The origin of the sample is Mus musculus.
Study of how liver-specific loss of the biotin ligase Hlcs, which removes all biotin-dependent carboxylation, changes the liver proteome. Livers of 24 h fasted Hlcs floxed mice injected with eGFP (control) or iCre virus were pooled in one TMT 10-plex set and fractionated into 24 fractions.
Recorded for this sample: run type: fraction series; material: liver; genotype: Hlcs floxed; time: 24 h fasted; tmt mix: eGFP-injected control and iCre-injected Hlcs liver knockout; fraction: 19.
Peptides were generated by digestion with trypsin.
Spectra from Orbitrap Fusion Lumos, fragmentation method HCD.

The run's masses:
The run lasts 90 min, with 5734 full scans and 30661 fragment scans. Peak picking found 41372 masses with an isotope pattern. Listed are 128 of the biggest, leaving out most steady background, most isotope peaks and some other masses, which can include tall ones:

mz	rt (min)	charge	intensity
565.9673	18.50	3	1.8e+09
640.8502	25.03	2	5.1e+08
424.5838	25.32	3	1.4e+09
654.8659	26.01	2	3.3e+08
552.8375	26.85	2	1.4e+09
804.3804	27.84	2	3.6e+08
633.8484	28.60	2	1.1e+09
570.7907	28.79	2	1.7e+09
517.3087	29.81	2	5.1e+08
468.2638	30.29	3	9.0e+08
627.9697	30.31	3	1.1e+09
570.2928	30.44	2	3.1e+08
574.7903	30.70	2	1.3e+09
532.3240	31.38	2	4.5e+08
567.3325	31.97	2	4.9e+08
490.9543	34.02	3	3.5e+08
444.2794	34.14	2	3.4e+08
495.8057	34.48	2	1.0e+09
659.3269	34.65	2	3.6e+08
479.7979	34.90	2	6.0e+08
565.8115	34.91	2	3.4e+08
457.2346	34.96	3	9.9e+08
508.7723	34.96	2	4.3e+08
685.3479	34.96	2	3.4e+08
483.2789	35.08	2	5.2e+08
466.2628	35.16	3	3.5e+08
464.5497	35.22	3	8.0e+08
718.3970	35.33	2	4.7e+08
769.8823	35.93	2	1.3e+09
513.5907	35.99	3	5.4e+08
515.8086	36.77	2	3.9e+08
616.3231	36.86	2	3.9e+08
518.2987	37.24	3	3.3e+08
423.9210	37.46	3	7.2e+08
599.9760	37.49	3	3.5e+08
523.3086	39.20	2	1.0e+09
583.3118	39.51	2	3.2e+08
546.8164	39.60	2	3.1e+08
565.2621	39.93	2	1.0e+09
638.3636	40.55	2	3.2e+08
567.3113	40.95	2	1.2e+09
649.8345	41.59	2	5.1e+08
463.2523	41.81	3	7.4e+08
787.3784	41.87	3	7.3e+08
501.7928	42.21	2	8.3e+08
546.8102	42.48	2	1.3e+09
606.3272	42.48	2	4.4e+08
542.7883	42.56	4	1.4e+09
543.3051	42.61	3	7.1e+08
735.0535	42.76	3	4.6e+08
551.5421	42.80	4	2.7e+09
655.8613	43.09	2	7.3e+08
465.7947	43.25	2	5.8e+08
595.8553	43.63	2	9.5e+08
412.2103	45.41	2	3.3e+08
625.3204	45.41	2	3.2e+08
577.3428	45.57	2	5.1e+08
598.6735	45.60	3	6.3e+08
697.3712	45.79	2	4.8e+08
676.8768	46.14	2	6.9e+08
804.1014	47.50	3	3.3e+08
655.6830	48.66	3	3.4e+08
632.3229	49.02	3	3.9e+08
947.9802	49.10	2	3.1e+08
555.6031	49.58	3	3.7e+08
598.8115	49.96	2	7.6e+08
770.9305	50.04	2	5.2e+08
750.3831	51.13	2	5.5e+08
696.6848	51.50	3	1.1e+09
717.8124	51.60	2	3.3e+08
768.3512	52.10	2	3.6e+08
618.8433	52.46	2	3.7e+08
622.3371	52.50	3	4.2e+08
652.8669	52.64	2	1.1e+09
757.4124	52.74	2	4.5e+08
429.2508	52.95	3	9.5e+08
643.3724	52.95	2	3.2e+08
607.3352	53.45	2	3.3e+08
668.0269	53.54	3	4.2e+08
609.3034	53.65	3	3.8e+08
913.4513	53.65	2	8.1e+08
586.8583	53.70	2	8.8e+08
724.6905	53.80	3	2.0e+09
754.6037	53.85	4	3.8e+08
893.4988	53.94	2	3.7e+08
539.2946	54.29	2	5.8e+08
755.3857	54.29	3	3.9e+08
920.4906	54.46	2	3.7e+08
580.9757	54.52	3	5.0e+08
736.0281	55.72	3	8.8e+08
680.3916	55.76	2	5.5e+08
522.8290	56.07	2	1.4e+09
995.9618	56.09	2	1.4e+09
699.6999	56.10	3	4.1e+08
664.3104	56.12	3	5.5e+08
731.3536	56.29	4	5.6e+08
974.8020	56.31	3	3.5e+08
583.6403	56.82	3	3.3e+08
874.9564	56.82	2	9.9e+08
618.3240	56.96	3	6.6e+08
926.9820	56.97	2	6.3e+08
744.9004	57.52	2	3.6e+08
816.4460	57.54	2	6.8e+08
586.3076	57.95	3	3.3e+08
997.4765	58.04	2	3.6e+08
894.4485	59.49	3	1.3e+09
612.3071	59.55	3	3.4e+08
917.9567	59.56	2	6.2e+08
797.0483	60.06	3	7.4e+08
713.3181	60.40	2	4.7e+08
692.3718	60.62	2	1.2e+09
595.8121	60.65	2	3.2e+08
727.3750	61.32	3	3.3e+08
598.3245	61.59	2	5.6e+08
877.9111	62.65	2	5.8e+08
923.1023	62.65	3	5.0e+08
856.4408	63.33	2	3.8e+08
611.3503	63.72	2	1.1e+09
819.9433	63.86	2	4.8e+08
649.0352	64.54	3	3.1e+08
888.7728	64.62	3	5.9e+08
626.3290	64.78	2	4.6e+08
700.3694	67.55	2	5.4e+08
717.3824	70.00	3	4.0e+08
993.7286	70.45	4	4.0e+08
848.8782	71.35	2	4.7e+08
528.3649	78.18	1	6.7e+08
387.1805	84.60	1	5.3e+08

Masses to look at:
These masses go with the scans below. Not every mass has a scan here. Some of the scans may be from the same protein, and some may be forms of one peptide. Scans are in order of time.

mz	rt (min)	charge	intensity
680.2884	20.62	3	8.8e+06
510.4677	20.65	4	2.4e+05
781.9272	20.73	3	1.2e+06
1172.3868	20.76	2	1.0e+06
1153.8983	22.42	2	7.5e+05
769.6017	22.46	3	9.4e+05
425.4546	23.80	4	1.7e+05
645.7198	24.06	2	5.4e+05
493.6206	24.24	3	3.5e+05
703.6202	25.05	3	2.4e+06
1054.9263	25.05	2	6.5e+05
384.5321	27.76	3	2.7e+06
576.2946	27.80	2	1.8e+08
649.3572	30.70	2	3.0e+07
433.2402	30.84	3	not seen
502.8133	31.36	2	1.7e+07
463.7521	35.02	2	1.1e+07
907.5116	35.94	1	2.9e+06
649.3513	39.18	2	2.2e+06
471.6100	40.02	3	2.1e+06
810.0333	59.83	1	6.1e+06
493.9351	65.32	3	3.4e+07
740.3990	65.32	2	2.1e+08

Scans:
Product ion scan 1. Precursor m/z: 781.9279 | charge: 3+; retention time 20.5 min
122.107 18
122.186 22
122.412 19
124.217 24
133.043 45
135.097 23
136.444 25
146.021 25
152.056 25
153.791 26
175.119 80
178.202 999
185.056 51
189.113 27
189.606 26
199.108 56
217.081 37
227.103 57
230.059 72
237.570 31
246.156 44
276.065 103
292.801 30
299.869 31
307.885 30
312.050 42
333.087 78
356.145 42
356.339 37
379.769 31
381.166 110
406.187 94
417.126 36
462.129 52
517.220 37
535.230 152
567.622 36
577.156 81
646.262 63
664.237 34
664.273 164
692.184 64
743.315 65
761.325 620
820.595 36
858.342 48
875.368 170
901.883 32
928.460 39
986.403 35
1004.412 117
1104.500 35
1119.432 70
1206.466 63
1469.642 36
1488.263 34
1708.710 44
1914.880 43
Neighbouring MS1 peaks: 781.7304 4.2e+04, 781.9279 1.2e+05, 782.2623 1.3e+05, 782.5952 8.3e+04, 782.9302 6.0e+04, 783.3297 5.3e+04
What it could be: {"C(+57.02)DGEDDC(+57.02)GDNSDENPEEC(+57.02)AR": 0.99}
Source protein: Prolow-density lipoprotein receptor-related protein 1 (Lrp1, Q91ZX7)
Labelled peaks:
175.119 y1
246.156 y2
406.187 y3
535.230 y4
664.273 y5
761.325 y6
381.166 y6^2+
875.368 y7
1004.412 y8
1119.432 y9
1206.466 y10
276.065 b2
333.087 b3
462.129 b4
577.156 b5
692.184 b6
517.220 y4-H2O
646.262 y5-H2O
743.315 y6-H2O
858.342 y7-NH3
986.403 y8-H2O
133.043 a1
199.108 internal-PE-CO
227.103 internal-PE
356.145 internal-PEE
417.126 internal-DGED

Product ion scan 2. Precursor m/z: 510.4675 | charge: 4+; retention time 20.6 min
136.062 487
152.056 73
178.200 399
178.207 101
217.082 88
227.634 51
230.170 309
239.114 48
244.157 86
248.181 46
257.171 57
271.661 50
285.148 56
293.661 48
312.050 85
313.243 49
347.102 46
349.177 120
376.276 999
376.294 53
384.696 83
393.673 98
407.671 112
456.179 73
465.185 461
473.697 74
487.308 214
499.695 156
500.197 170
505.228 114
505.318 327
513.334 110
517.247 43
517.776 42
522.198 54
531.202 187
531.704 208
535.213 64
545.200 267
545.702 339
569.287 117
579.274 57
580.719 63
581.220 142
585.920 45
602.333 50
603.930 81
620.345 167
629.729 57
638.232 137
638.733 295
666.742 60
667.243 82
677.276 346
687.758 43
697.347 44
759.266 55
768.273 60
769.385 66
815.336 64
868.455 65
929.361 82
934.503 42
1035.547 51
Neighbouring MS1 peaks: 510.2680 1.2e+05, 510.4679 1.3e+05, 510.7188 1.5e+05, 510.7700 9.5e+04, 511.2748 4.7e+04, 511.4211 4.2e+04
What it could be: {"(+229.16)-C(+57.02)DGDHDC(+57.02)ADGSDEK(+229.16)": 0.99}
Source protein: Prolow-density lipoprotein receptor-related protein 1 (Lrp1, Q91ZX7)
Labelled peaks:
376.276 y1
505.318 y2
620.345 y3
505.228 b2
677.276 b4
407.671 b5^2+
929.361 b6
465.185 b6^2+
545.200 b7^2+
580.719 b8^2+
638.232 b9^2+
666.742 b10^2+
487.308 y2-H2O
244.157 y2-H2O^2+
602.333 y3-H2O
456.179 b6-H2O^2+
347.102 internal-DC(+57.02)A
230.170 whole tag
545.702 b7^2+ M+1
667.243 b10^2+ M+1

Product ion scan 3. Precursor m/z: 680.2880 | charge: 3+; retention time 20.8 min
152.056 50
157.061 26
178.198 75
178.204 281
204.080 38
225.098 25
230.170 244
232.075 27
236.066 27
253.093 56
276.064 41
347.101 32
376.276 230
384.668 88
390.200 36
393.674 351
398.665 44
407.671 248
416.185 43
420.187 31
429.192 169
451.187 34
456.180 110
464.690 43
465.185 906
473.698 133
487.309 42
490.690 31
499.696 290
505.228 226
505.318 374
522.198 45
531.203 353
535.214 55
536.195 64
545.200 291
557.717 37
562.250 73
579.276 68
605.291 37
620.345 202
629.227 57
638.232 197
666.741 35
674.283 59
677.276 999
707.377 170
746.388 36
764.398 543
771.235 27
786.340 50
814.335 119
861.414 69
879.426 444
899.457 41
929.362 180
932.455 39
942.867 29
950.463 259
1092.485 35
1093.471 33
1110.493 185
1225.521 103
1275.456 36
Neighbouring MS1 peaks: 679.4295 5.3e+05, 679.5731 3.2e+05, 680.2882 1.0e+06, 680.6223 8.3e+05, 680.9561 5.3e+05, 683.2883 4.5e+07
Same neutral mass as scan 2, in a different charge state and at about the same time. The peaks in common include that scan's b6, b6^2+, b7^2+, b9^2+, b10^2+, y1, y2 and y3.
What it could be: {"(+229.16)-C(+57.02)DGDHDC(+57.02)ADGSDEK(+229.16)": 0.99}
Source protein: Prolow-density lipoprotein receptor-related protein 1 (Lrp1, Q91ZX7)
Labelled peaks:
376.276 y1
505.318 y2
620.345 y3
707.377 y4
764.398 y5
879.426 y6
950.463 y7
1110.493 y8
1225.521 y9
390.200 b1
505.228 b2
562.250 b3
677.276 b4
814.335 b5
407.671 b5^2+
929.362 b6
465.185 b6^2+
545.200 b7^2+
1275.456 b9
638.232 b9^2+
666.741 b10^2+
487.309 y2-H2O
746.388 y5-H2O
861.414 y6-H2O
932.455 y7-H2O
1092.485 y8-H2O
1093.471 y8-NH3
398.665 b5-H2O^2+
456.180 b6-H2O^2+
536.195 b7-H2O^2+
629.227 b9-H2O^2+
786.340 a5
674.283 p-H2O^3+
204.080 internal-C(+57.02)A-CO
225.098 internal-DH-CO
232.075 internal-C(+57.02)A
253.093 internal-DH
276.064 internal-DC(+57.02)
347.101 internal-DC(+57.02)A
230.170 whole tag

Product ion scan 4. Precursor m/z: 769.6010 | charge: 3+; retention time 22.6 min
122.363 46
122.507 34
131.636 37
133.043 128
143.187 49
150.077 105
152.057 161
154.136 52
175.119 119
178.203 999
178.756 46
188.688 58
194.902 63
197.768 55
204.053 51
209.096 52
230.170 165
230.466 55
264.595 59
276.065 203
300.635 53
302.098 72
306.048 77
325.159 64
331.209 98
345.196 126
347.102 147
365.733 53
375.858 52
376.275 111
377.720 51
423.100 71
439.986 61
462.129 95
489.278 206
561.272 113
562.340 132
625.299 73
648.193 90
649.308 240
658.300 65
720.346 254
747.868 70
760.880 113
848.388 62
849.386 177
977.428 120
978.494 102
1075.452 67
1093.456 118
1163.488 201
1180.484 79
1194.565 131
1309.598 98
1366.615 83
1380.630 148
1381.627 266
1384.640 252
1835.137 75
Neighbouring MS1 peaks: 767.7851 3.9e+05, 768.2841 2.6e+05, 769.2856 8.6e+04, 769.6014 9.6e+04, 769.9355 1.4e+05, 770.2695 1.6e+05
What it could be: {"C(+57.02)DADADC(+57.02)M(+15.99)DGSDEEAC(+57.02)GTGVR": 0.99}
Source protein: Prolow-density lipoprotein receptor-related protein 1 (Lrp1, Q91ZX7)
Labelled peaks:
175.119 y1
331.209 y3
489.278 y5
649.308 y6
325.159 y6^2+
720.346 y7
849.386 y8
1093.456 y10
1180.484 y11
276.065 b2
347.102 b3
462.129 b4
648.193 b6
1075.452 y10-H2O
133.043 a1
302.098 internal-DAD
423.100 internal-DC(+57.02)M(+15.99)

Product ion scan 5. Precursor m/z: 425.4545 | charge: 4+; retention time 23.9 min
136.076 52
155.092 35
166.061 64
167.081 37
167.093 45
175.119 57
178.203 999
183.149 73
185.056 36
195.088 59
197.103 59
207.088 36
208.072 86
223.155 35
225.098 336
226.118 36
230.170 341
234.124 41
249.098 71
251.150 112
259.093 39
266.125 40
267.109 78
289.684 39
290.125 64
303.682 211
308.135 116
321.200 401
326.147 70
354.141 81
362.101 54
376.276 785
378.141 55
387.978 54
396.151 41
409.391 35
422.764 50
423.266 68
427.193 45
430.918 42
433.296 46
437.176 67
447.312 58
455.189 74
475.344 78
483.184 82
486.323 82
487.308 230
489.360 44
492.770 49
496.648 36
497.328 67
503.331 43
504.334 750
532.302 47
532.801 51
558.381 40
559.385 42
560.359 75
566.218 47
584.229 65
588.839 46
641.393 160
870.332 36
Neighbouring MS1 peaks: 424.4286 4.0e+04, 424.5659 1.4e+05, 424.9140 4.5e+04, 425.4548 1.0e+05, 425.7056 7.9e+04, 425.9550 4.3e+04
What it could be: {"TSHEEMDDLHQK(+229.16)": 0.99}
Source protein: GRIP and coiled-coil domain-containing protein 2 (Gcc2, Q8CHG3)
Labelled peaks:
376.276 y1
504.334 y2
641.393 y3
321.200 y3^2+
492.770 y6^2+
326.147 b3
455.189 b4
584.229 b5
486.323 y2-H2O
487.308 y2-NH3
308.135 b3-H2O
437.176 b4-H2O
566.218 b5-H2O
427.193 a4
354.141 internal-SHE
362.101 internal-MDD
378.141 internal-HEE-H2O
396.151 internal-HEE
483.184 internal-SHEE
230.170 whole tag

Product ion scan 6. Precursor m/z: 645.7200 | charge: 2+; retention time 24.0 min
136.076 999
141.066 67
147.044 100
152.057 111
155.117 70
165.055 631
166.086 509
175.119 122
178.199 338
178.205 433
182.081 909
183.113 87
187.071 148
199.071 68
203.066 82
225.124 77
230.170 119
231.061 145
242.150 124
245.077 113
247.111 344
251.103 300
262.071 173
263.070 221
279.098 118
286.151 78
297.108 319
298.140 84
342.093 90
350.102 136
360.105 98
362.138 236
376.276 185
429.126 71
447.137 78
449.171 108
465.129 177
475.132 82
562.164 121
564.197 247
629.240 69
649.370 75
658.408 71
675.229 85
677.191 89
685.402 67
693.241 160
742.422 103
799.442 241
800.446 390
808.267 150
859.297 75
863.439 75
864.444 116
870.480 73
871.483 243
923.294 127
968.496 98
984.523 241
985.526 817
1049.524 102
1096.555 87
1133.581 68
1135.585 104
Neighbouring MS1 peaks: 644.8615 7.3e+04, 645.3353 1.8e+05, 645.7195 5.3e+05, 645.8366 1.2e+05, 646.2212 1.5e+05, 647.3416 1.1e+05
What it could be: {"VM(+15.99)DSDEDDADY": 0.99}
Source protein: Programmed cell death protein 5 (Pdcd5, P56812)
Labelled peaks:
182.081 y1
297.108 y2
247.111 b2
362.138 b3
449.171 b4
564.197 b5
693.241 b6
808.267 b7
923.294 b8
279.098 y2-H2O
183.113 b2-CH4SO
298.140 b3-CH4SO
629.240 b6-CH4SO
675.229 b6-H2O
859.297 b8-CH4SO
342.093 internal-DED-H2O
350.102 internal-M(+15.99)DS
360.105 internal-DED
447.137 internal-DSDE
465.129 internal-M(+15.99)DSD
475.132 internal-DEDD
136.076 Y immonium

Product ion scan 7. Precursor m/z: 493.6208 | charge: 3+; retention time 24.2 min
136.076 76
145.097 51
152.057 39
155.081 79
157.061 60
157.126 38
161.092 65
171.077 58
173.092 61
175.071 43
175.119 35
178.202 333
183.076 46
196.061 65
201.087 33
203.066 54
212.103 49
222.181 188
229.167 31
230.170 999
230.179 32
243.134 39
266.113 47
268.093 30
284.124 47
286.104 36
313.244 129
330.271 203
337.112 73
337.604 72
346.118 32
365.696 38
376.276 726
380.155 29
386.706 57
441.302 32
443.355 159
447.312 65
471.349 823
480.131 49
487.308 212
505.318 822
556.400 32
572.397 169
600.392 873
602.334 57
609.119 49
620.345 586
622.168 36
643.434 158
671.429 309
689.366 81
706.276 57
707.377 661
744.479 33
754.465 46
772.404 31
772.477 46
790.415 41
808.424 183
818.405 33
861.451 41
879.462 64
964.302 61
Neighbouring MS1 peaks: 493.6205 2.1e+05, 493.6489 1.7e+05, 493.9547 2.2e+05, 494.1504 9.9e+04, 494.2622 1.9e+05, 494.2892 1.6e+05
What it could be: {"K(+229.16)LEATSDEK(+229.16)": 0.95}
Source protein: GRIP and coiled-coil domain-containing protein 2 (Gcc2, Q8CHG3)
Labelled peaks:
376.276 y1
505.318 y2
620.345 y3
707.377 y4
808.424 y5
879.462 y6
471.349 b2
600.392 b3
671.429 b4
772.477 b5
487.308 y2-H2O
602.334 y3-H2O
689.366 y4-H2O
790.415 y5-H2O
861.451 y6-H2O
754.465 b5-H2O
330.271 a1
443.355 a2
572.397 a3
643.434 a4
744.479 a5
145.097 internal-AT-CO
155.081 internal-AT-H2O
173.092 internal-AT
175.071 internal-SD-CO
183.076 internal-EA-H2O
201.087 internal-EA
203.066 internal-SD
243.134 internal-LE
230.170 whole tag

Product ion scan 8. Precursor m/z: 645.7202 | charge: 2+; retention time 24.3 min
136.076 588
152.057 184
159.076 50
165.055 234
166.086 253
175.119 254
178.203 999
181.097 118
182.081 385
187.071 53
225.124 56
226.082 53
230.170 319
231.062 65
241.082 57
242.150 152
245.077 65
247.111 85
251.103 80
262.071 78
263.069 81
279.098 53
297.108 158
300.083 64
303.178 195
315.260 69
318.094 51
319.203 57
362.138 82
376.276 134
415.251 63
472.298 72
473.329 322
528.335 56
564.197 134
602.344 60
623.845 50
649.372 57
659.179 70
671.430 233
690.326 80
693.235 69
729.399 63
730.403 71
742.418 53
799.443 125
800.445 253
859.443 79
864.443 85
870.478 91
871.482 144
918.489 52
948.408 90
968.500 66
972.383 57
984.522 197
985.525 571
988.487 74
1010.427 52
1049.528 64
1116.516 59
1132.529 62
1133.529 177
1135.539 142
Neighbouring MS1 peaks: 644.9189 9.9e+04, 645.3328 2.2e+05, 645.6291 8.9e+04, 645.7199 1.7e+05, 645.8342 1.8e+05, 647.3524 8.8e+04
Same precursor as scan 6 and at about the same time. Shared peaks include that scan's b2, b3, b5, b6, y1 and y2.
What it could be: {"VM(+15.99)DSDEDDADY": 0.85, "other": 0.15}
Source protein: Programmed cell death protein 5 (Pdcd5, P56812)
Labelled peaks:
182.081 y1
297.108 y2
247.111 b2
362.138 b3
564.197 b5
693.235 b6
279.098 y2-H2O
136.076 Y immonium

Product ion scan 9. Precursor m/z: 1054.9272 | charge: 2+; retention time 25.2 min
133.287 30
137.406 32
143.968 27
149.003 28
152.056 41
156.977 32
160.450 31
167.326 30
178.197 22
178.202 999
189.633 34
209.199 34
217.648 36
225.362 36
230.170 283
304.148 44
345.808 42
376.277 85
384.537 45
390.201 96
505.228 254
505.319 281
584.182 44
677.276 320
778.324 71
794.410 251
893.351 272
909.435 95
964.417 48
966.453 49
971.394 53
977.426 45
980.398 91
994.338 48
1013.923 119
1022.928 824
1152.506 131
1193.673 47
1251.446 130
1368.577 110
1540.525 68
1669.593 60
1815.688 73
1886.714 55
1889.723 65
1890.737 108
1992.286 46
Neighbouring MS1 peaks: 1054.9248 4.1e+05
What it could be: {"(+229.16)-C(+57.02)DGDTDC(+57.02)M(+15.99)DSSDEK(+229.16)": 0.99}
Source protein: Prolow-density lipoprotein receptor-related protein 1 (Lrp1, Q91ZX7)
Labelled peaks:
376.277 y1
505.319 y2
794.410 y5
909.435 y6
390.201 b1
505.228 b2
677.276 b4
778.324 b5
893.351 b6
1152.506 y8-CH4SO
1368.577 y10-CH4SO
1251.446 b9-CH4SO
1022.928 p-CH4SO^2+
230.170 whole tag

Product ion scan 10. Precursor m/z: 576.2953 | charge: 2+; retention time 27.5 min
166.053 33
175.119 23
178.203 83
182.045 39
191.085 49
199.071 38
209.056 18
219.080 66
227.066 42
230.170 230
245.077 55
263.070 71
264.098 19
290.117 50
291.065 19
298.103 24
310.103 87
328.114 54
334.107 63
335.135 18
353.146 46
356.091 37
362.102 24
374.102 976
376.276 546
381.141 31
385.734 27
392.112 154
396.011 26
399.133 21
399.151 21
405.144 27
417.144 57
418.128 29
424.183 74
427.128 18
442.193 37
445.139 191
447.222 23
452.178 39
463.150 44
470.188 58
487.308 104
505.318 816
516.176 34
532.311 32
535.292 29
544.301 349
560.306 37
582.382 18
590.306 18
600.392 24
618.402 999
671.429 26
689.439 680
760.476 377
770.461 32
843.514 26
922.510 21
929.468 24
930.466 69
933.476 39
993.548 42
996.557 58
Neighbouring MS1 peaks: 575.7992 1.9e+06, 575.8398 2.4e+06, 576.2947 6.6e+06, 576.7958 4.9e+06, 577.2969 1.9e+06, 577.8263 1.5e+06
What it could be: {"EDM(+15.99)AALEK(+229.16)": 0.99}
Source protein: Tubulin alpha-1A chain (Tuba1a, P68369) (or a close relative)
Labelled peaks:
376.276 y1
505.318 y2
618.402 y3
689.439 y4
760.476 y5
245.077 b2
392.112 b3
463.150 b4
487.308 y2-H2O
600.392 y3-H2O
671.429 y4-H2O
843.514 y6-CH4SO
227.066 b2-H2O
328.114 b3-CH4SO
374.102 b3-H2O
399.151 b4-CH4SO
445.139 b4-H2O
470.188 b5-CH4SO
516.176 b5-H2O
191.085 internal-M(+15.99)A-CO
219.080 internal-M(+15.99)A
263.070 internal-DM(+15.99)
290.117 internal-M(+15.99)AA
334.107 internal-DM(+15.99)A
405.144 internal-DM(+15.99)AA
230.170 whole tag

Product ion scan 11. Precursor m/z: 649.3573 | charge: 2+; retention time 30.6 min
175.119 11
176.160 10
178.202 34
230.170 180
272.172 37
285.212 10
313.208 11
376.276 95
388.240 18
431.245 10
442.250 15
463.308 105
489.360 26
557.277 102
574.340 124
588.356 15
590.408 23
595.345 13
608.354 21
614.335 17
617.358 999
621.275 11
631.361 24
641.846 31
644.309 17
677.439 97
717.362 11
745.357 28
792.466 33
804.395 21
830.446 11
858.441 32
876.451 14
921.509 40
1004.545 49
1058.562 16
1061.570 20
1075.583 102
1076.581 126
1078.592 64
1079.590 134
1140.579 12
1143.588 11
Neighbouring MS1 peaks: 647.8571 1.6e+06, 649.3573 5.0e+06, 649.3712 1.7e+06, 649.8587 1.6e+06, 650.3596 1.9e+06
What it could be: {"(+229.16)-M(+15.99)EDSTLK(+229.16)": 0.90}
Source protein: Sulfotransferase 1 family member D1 (Sult1d1, Q3UZZ6)
Labelled peaks:
376.276 y1
489.360 y2
590.408 y3
677.439 y4
792.466 y5
921.509 y6
621.275 b3
442.250 b2-CH4SO
557.277 b3-CH4SO
644.309 b4-CH4SO
745.357 b5-CH4SO
858.441 b6-CH4SO
617.358 p-CH4SO^2+
230.170 whole tag

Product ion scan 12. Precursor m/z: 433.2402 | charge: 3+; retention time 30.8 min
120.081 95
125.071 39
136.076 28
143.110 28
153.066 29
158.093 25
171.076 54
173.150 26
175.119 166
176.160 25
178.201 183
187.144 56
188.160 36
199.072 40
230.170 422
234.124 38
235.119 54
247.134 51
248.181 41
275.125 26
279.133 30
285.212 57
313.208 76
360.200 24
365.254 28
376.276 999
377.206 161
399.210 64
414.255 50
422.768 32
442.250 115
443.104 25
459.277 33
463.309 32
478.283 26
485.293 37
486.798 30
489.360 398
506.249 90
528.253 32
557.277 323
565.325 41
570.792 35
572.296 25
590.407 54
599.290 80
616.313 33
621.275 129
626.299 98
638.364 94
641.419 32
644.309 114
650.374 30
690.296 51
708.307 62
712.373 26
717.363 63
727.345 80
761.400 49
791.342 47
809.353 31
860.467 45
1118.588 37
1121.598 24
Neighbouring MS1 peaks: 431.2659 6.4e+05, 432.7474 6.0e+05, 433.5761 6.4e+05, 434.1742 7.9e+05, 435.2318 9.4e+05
The same neutral mass as scan 11, in a different charge state and at about the same time. Shared peaks include that scan's b3, y1, y2 and y3.
What it could be: {"(+229.16)-M(+15.99)EDSTLK(+229.16)": 0.99}
Source protein: Sulfotransferase 1 family member D1 (Sult1d1, Q3UZZ6)
Labelled peaks:
376.276 y1
489.360 y2
590.407 y3
377.206 b1
506.249 b2
621.275 b3
708.307 b4
809.353 b5
442.250 b2-CH4SO
557.277 b3-CH4SO
644.309 b4-CH4SO
690.296 b4-H2O
791.342 b5-H2O
230.170 whole tag

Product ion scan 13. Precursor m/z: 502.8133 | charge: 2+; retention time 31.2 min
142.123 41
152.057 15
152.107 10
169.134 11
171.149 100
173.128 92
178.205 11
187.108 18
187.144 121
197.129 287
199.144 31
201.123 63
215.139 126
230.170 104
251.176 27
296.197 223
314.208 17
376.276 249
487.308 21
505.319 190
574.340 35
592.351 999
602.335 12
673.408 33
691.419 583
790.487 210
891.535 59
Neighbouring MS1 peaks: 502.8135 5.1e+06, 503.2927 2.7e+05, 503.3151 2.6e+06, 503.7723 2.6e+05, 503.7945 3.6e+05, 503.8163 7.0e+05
What it could be: {"SIIVDTK(+229.16)": 0.90}
Source protein: Prolow-density lipoprotein receptor-related protein 1 (Lrp1, Q91ZX7)
Labelled peaks:
376.276 y1
592.351 y3
691.419 y4
201.123 b2
314.208 b3
574.340 y3-H2O
673.408 y4-H2O
296.197 b3-H2O
173.128 a2
230.170 whole tag

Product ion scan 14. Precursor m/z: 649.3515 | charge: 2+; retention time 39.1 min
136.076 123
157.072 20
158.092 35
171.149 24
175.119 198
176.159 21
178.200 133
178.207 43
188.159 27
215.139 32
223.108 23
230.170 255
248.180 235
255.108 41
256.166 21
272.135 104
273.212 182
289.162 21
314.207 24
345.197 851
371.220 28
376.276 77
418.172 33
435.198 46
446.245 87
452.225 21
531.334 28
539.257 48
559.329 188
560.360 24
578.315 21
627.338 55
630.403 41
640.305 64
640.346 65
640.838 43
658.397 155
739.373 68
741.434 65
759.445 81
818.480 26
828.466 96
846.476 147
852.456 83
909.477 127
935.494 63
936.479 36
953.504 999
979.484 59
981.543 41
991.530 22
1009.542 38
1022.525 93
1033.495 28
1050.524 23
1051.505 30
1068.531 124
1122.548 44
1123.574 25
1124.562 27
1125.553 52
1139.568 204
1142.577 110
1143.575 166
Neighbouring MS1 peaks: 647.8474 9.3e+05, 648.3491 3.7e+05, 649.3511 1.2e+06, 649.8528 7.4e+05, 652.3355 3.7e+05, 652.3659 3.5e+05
What it could be: {"(+229.16)-N(+0.98)TIVTSYNR": 0.99}
Source protein: Aconitate hydratase, mitochondrial (Aco2, Q99KI0)
Labelled peaks:
175.119 y1
289.162 y2
452.225 y3
539.257 y4
640.305 y5
739.373 y6
852.456 y7
953.504 y8
345.197 b1
446.245 b2
559.329 b3
658.397 b4
759.445 b5
846.476 b6
1009.542 b7
1123.574 b8
158.092 y1-NH3
272.135 y2-NH3
435.198 y3-NH3
935.494 y8-H2O
936.479 y8-NH3
741.434 b5-H2O
828.466 b6-H2O
991.530 b7-H2O
531.334 a3
630.403 a4
818.480 a6
981.543 a7
640.346 p-H2O^2+
640.838 p-NH3^2+
215.139 internal-TI
314.207 internal-TIV
136.076 Y immonium
230.170 whole tag

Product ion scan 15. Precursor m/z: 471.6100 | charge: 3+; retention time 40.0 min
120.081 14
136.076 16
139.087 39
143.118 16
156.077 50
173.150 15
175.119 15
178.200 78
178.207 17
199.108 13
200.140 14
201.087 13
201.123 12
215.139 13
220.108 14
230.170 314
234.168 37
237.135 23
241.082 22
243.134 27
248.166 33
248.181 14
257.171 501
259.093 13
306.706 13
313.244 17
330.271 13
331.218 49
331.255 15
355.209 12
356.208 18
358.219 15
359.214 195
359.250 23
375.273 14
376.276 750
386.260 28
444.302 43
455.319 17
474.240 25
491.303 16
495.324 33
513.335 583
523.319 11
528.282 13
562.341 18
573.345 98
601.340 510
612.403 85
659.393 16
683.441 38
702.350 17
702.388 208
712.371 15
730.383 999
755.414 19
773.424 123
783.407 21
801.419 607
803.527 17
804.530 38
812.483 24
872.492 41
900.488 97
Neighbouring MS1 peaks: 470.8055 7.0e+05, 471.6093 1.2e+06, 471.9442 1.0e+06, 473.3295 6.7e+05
What it could be: {"(+229.16)-ELEEAVHK(+229.16)": 0.99}
Source protein: GRIP and coiled-coil domain-containing protein 2 (Gcc2, Q8CHG3)
Labelled peaks:
376.276 y1
513.335 y2
257.171 y2^2+
612.403 y3
306.706 y3^2+
683.441 y4
812.483 y5
359.214 b1
601.340 b3
730.383 b4
801.419 b5
900.488 b6
359.250 y1-NH3
495.324 y2-H2O
712.371 b4-H2O
783.407 b5-H2O
331.218 a1
444.302 a2
573.345 a3
702.388 a4
773.424 a5
872.492 a6
201.087 internal-EA
215.139 internal-LE-CO
237.135 internal-VH
241.082 internal-EE-H2O
243.134 internal-LE
259.093 internal-EE
230.170 whole tag

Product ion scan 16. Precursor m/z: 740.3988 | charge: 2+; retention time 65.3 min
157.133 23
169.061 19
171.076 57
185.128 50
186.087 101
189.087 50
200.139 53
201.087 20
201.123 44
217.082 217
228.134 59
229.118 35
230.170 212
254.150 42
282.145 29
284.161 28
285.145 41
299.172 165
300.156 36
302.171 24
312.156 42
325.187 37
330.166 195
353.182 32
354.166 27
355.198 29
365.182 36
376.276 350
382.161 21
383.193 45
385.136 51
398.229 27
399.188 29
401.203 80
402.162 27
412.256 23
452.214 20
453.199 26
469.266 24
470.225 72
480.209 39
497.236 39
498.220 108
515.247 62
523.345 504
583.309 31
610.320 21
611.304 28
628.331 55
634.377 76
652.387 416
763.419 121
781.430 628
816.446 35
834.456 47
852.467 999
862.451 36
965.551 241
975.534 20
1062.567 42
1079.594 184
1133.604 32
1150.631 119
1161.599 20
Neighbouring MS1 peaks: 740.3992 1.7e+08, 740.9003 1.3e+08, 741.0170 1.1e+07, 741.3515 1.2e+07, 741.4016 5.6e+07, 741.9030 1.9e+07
What it could be: {"TDIANLAEEFK(+229.16)": 0.99}
Source protein: Aconitate hydratase, mitochondrial (Aco2, Q99KI0)
Labelled peaks:
376.276 y1
523.345 y2
652.387 y3
781.430 y4
852.467 y5
965.551 y6
1079.594 y7
1150.631 y8
217.082 b2
330.166 b3
401.203 b4
515.247 b5
628.331 b6
634.377 y3-H2O
763.419 y4-H2O
834.456 y5-H2O
1062.567 y7-NH3
1133.604 y8-NH3
312.156 b3-H2O
383.193 b4-H2O
497.236 b5-H2O
498.220 b5-NH3
610.320 b6-H2O
611.304 b6-NH3
189.087 a2
302.171 a3
157.133 internal-IA-CO
185.128 internal-IA
186.087 internal-AN
200.139 internal-NL-CO
201.087 internal-AE
201.123 internal-DI-CO
228.134 internal-NL
229.118 internal-DI
299.172 internal-IAN
300.156 internal-DIA
412.256 internal-IANL
230.170 whole tag

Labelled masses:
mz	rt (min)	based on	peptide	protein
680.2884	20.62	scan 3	(+229.16)-C(+57.02)DGDHDC(+57.02)ADGSDEK(+229.16)	Lrp1
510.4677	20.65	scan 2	(+229.16)-C(+57.02)DGDHDC(+57.02)ADGSDEK(+229.16)	Lrp1
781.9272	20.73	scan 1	C(+57.02)DGEDDC(+57.02)GDNSDENPEEC(+57.02)AR	Lrp1
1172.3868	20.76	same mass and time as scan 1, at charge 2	C(+57.02)DGEDDC(+57.02)GDNSDENPEEC(+57.02)AR	Lrp1
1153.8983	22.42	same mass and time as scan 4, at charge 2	C(+57.02)DADADC(+57.02)M(+15.99)DGSDEEAC(+57.02)GTGVR	Lrp1
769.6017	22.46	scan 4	C(+57.02)DADADC(+57.02)M(+15.99)DGSDEEAC(+57.02)GTGVR	Lrp1
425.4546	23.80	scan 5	TSHEEMDDLHQK(+229.16)	Gcc2
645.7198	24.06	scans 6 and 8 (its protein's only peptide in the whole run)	VM(+15.99)DSDEDDADY	Pdcd5 (rests on one peptide)
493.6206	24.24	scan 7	K(+229.16)LEATSDEK(+229.16)	Gcc2
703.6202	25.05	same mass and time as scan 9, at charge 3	(+229.16)-C(+57.02)DGDTDC(+57.02)M(+15.99)DSSDEK(+229.16)	Lrp1
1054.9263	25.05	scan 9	(+229.16)-C(+57.02)DGDTDC(+57.02)M(+15.99)DSSDEK(+229.16)	Lrp1
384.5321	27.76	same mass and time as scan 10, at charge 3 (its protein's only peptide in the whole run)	EDM(+15.99)AALEK(+229.16)	Tuba1a (or a close relative) (rests on one peptide)
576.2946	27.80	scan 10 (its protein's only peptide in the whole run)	EDM(+15.99)AALEK(+229.16)	Tuba1a (or a close relative) (rests on one peptide)
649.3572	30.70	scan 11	(+229.16)-M(+15.99)EDSTLK(+229.16)	Sult1d1
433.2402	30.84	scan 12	(+229.16)-M(+15.99)EDSTLK(+229.16)	Sult1d1
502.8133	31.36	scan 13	SIIVDTK(+229.16)	Lrp1
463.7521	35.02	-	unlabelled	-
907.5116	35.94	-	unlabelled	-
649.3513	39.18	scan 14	(+229.16)-N(+0.98)TIVTSYNR	Aco2
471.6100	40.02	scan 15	(+229.16)-ELEEAVHK(+229.16)	Gcc2
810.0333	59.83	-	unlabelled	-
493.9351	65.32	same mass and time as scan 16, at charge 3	TDIANLAEEFK(+229.16)	Aco2
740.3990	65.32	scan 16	TDIANLAEEFK(+229.16)	Aco2

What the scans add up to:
- Scans 1, 2, 3, 4, 9 and 13: 5 peptides of Prolow-density lipoprotein receptor-related protein 1 (Lrp1, Q91ZX7). These scans cover residues 1083-1096, 3182-3188, 3595-3608, 3633-3653 and 3674-3693 of its 4545 residues.
- Scans 5, 7 and 15: 3 peptides of GRIP and coiled-coil domain-containing protein 2 (Gcc2, Q8CHG3). These scans cover residues 154-161, 203-211 and 600-611 of its 1680 residues.
- Scans 14 and 16: 2 peptides of Aconitate hydratase, mitochondrial (Aco2, Q99KI0). These scans cover residues 313-323 and 466-474 of its 780 residues.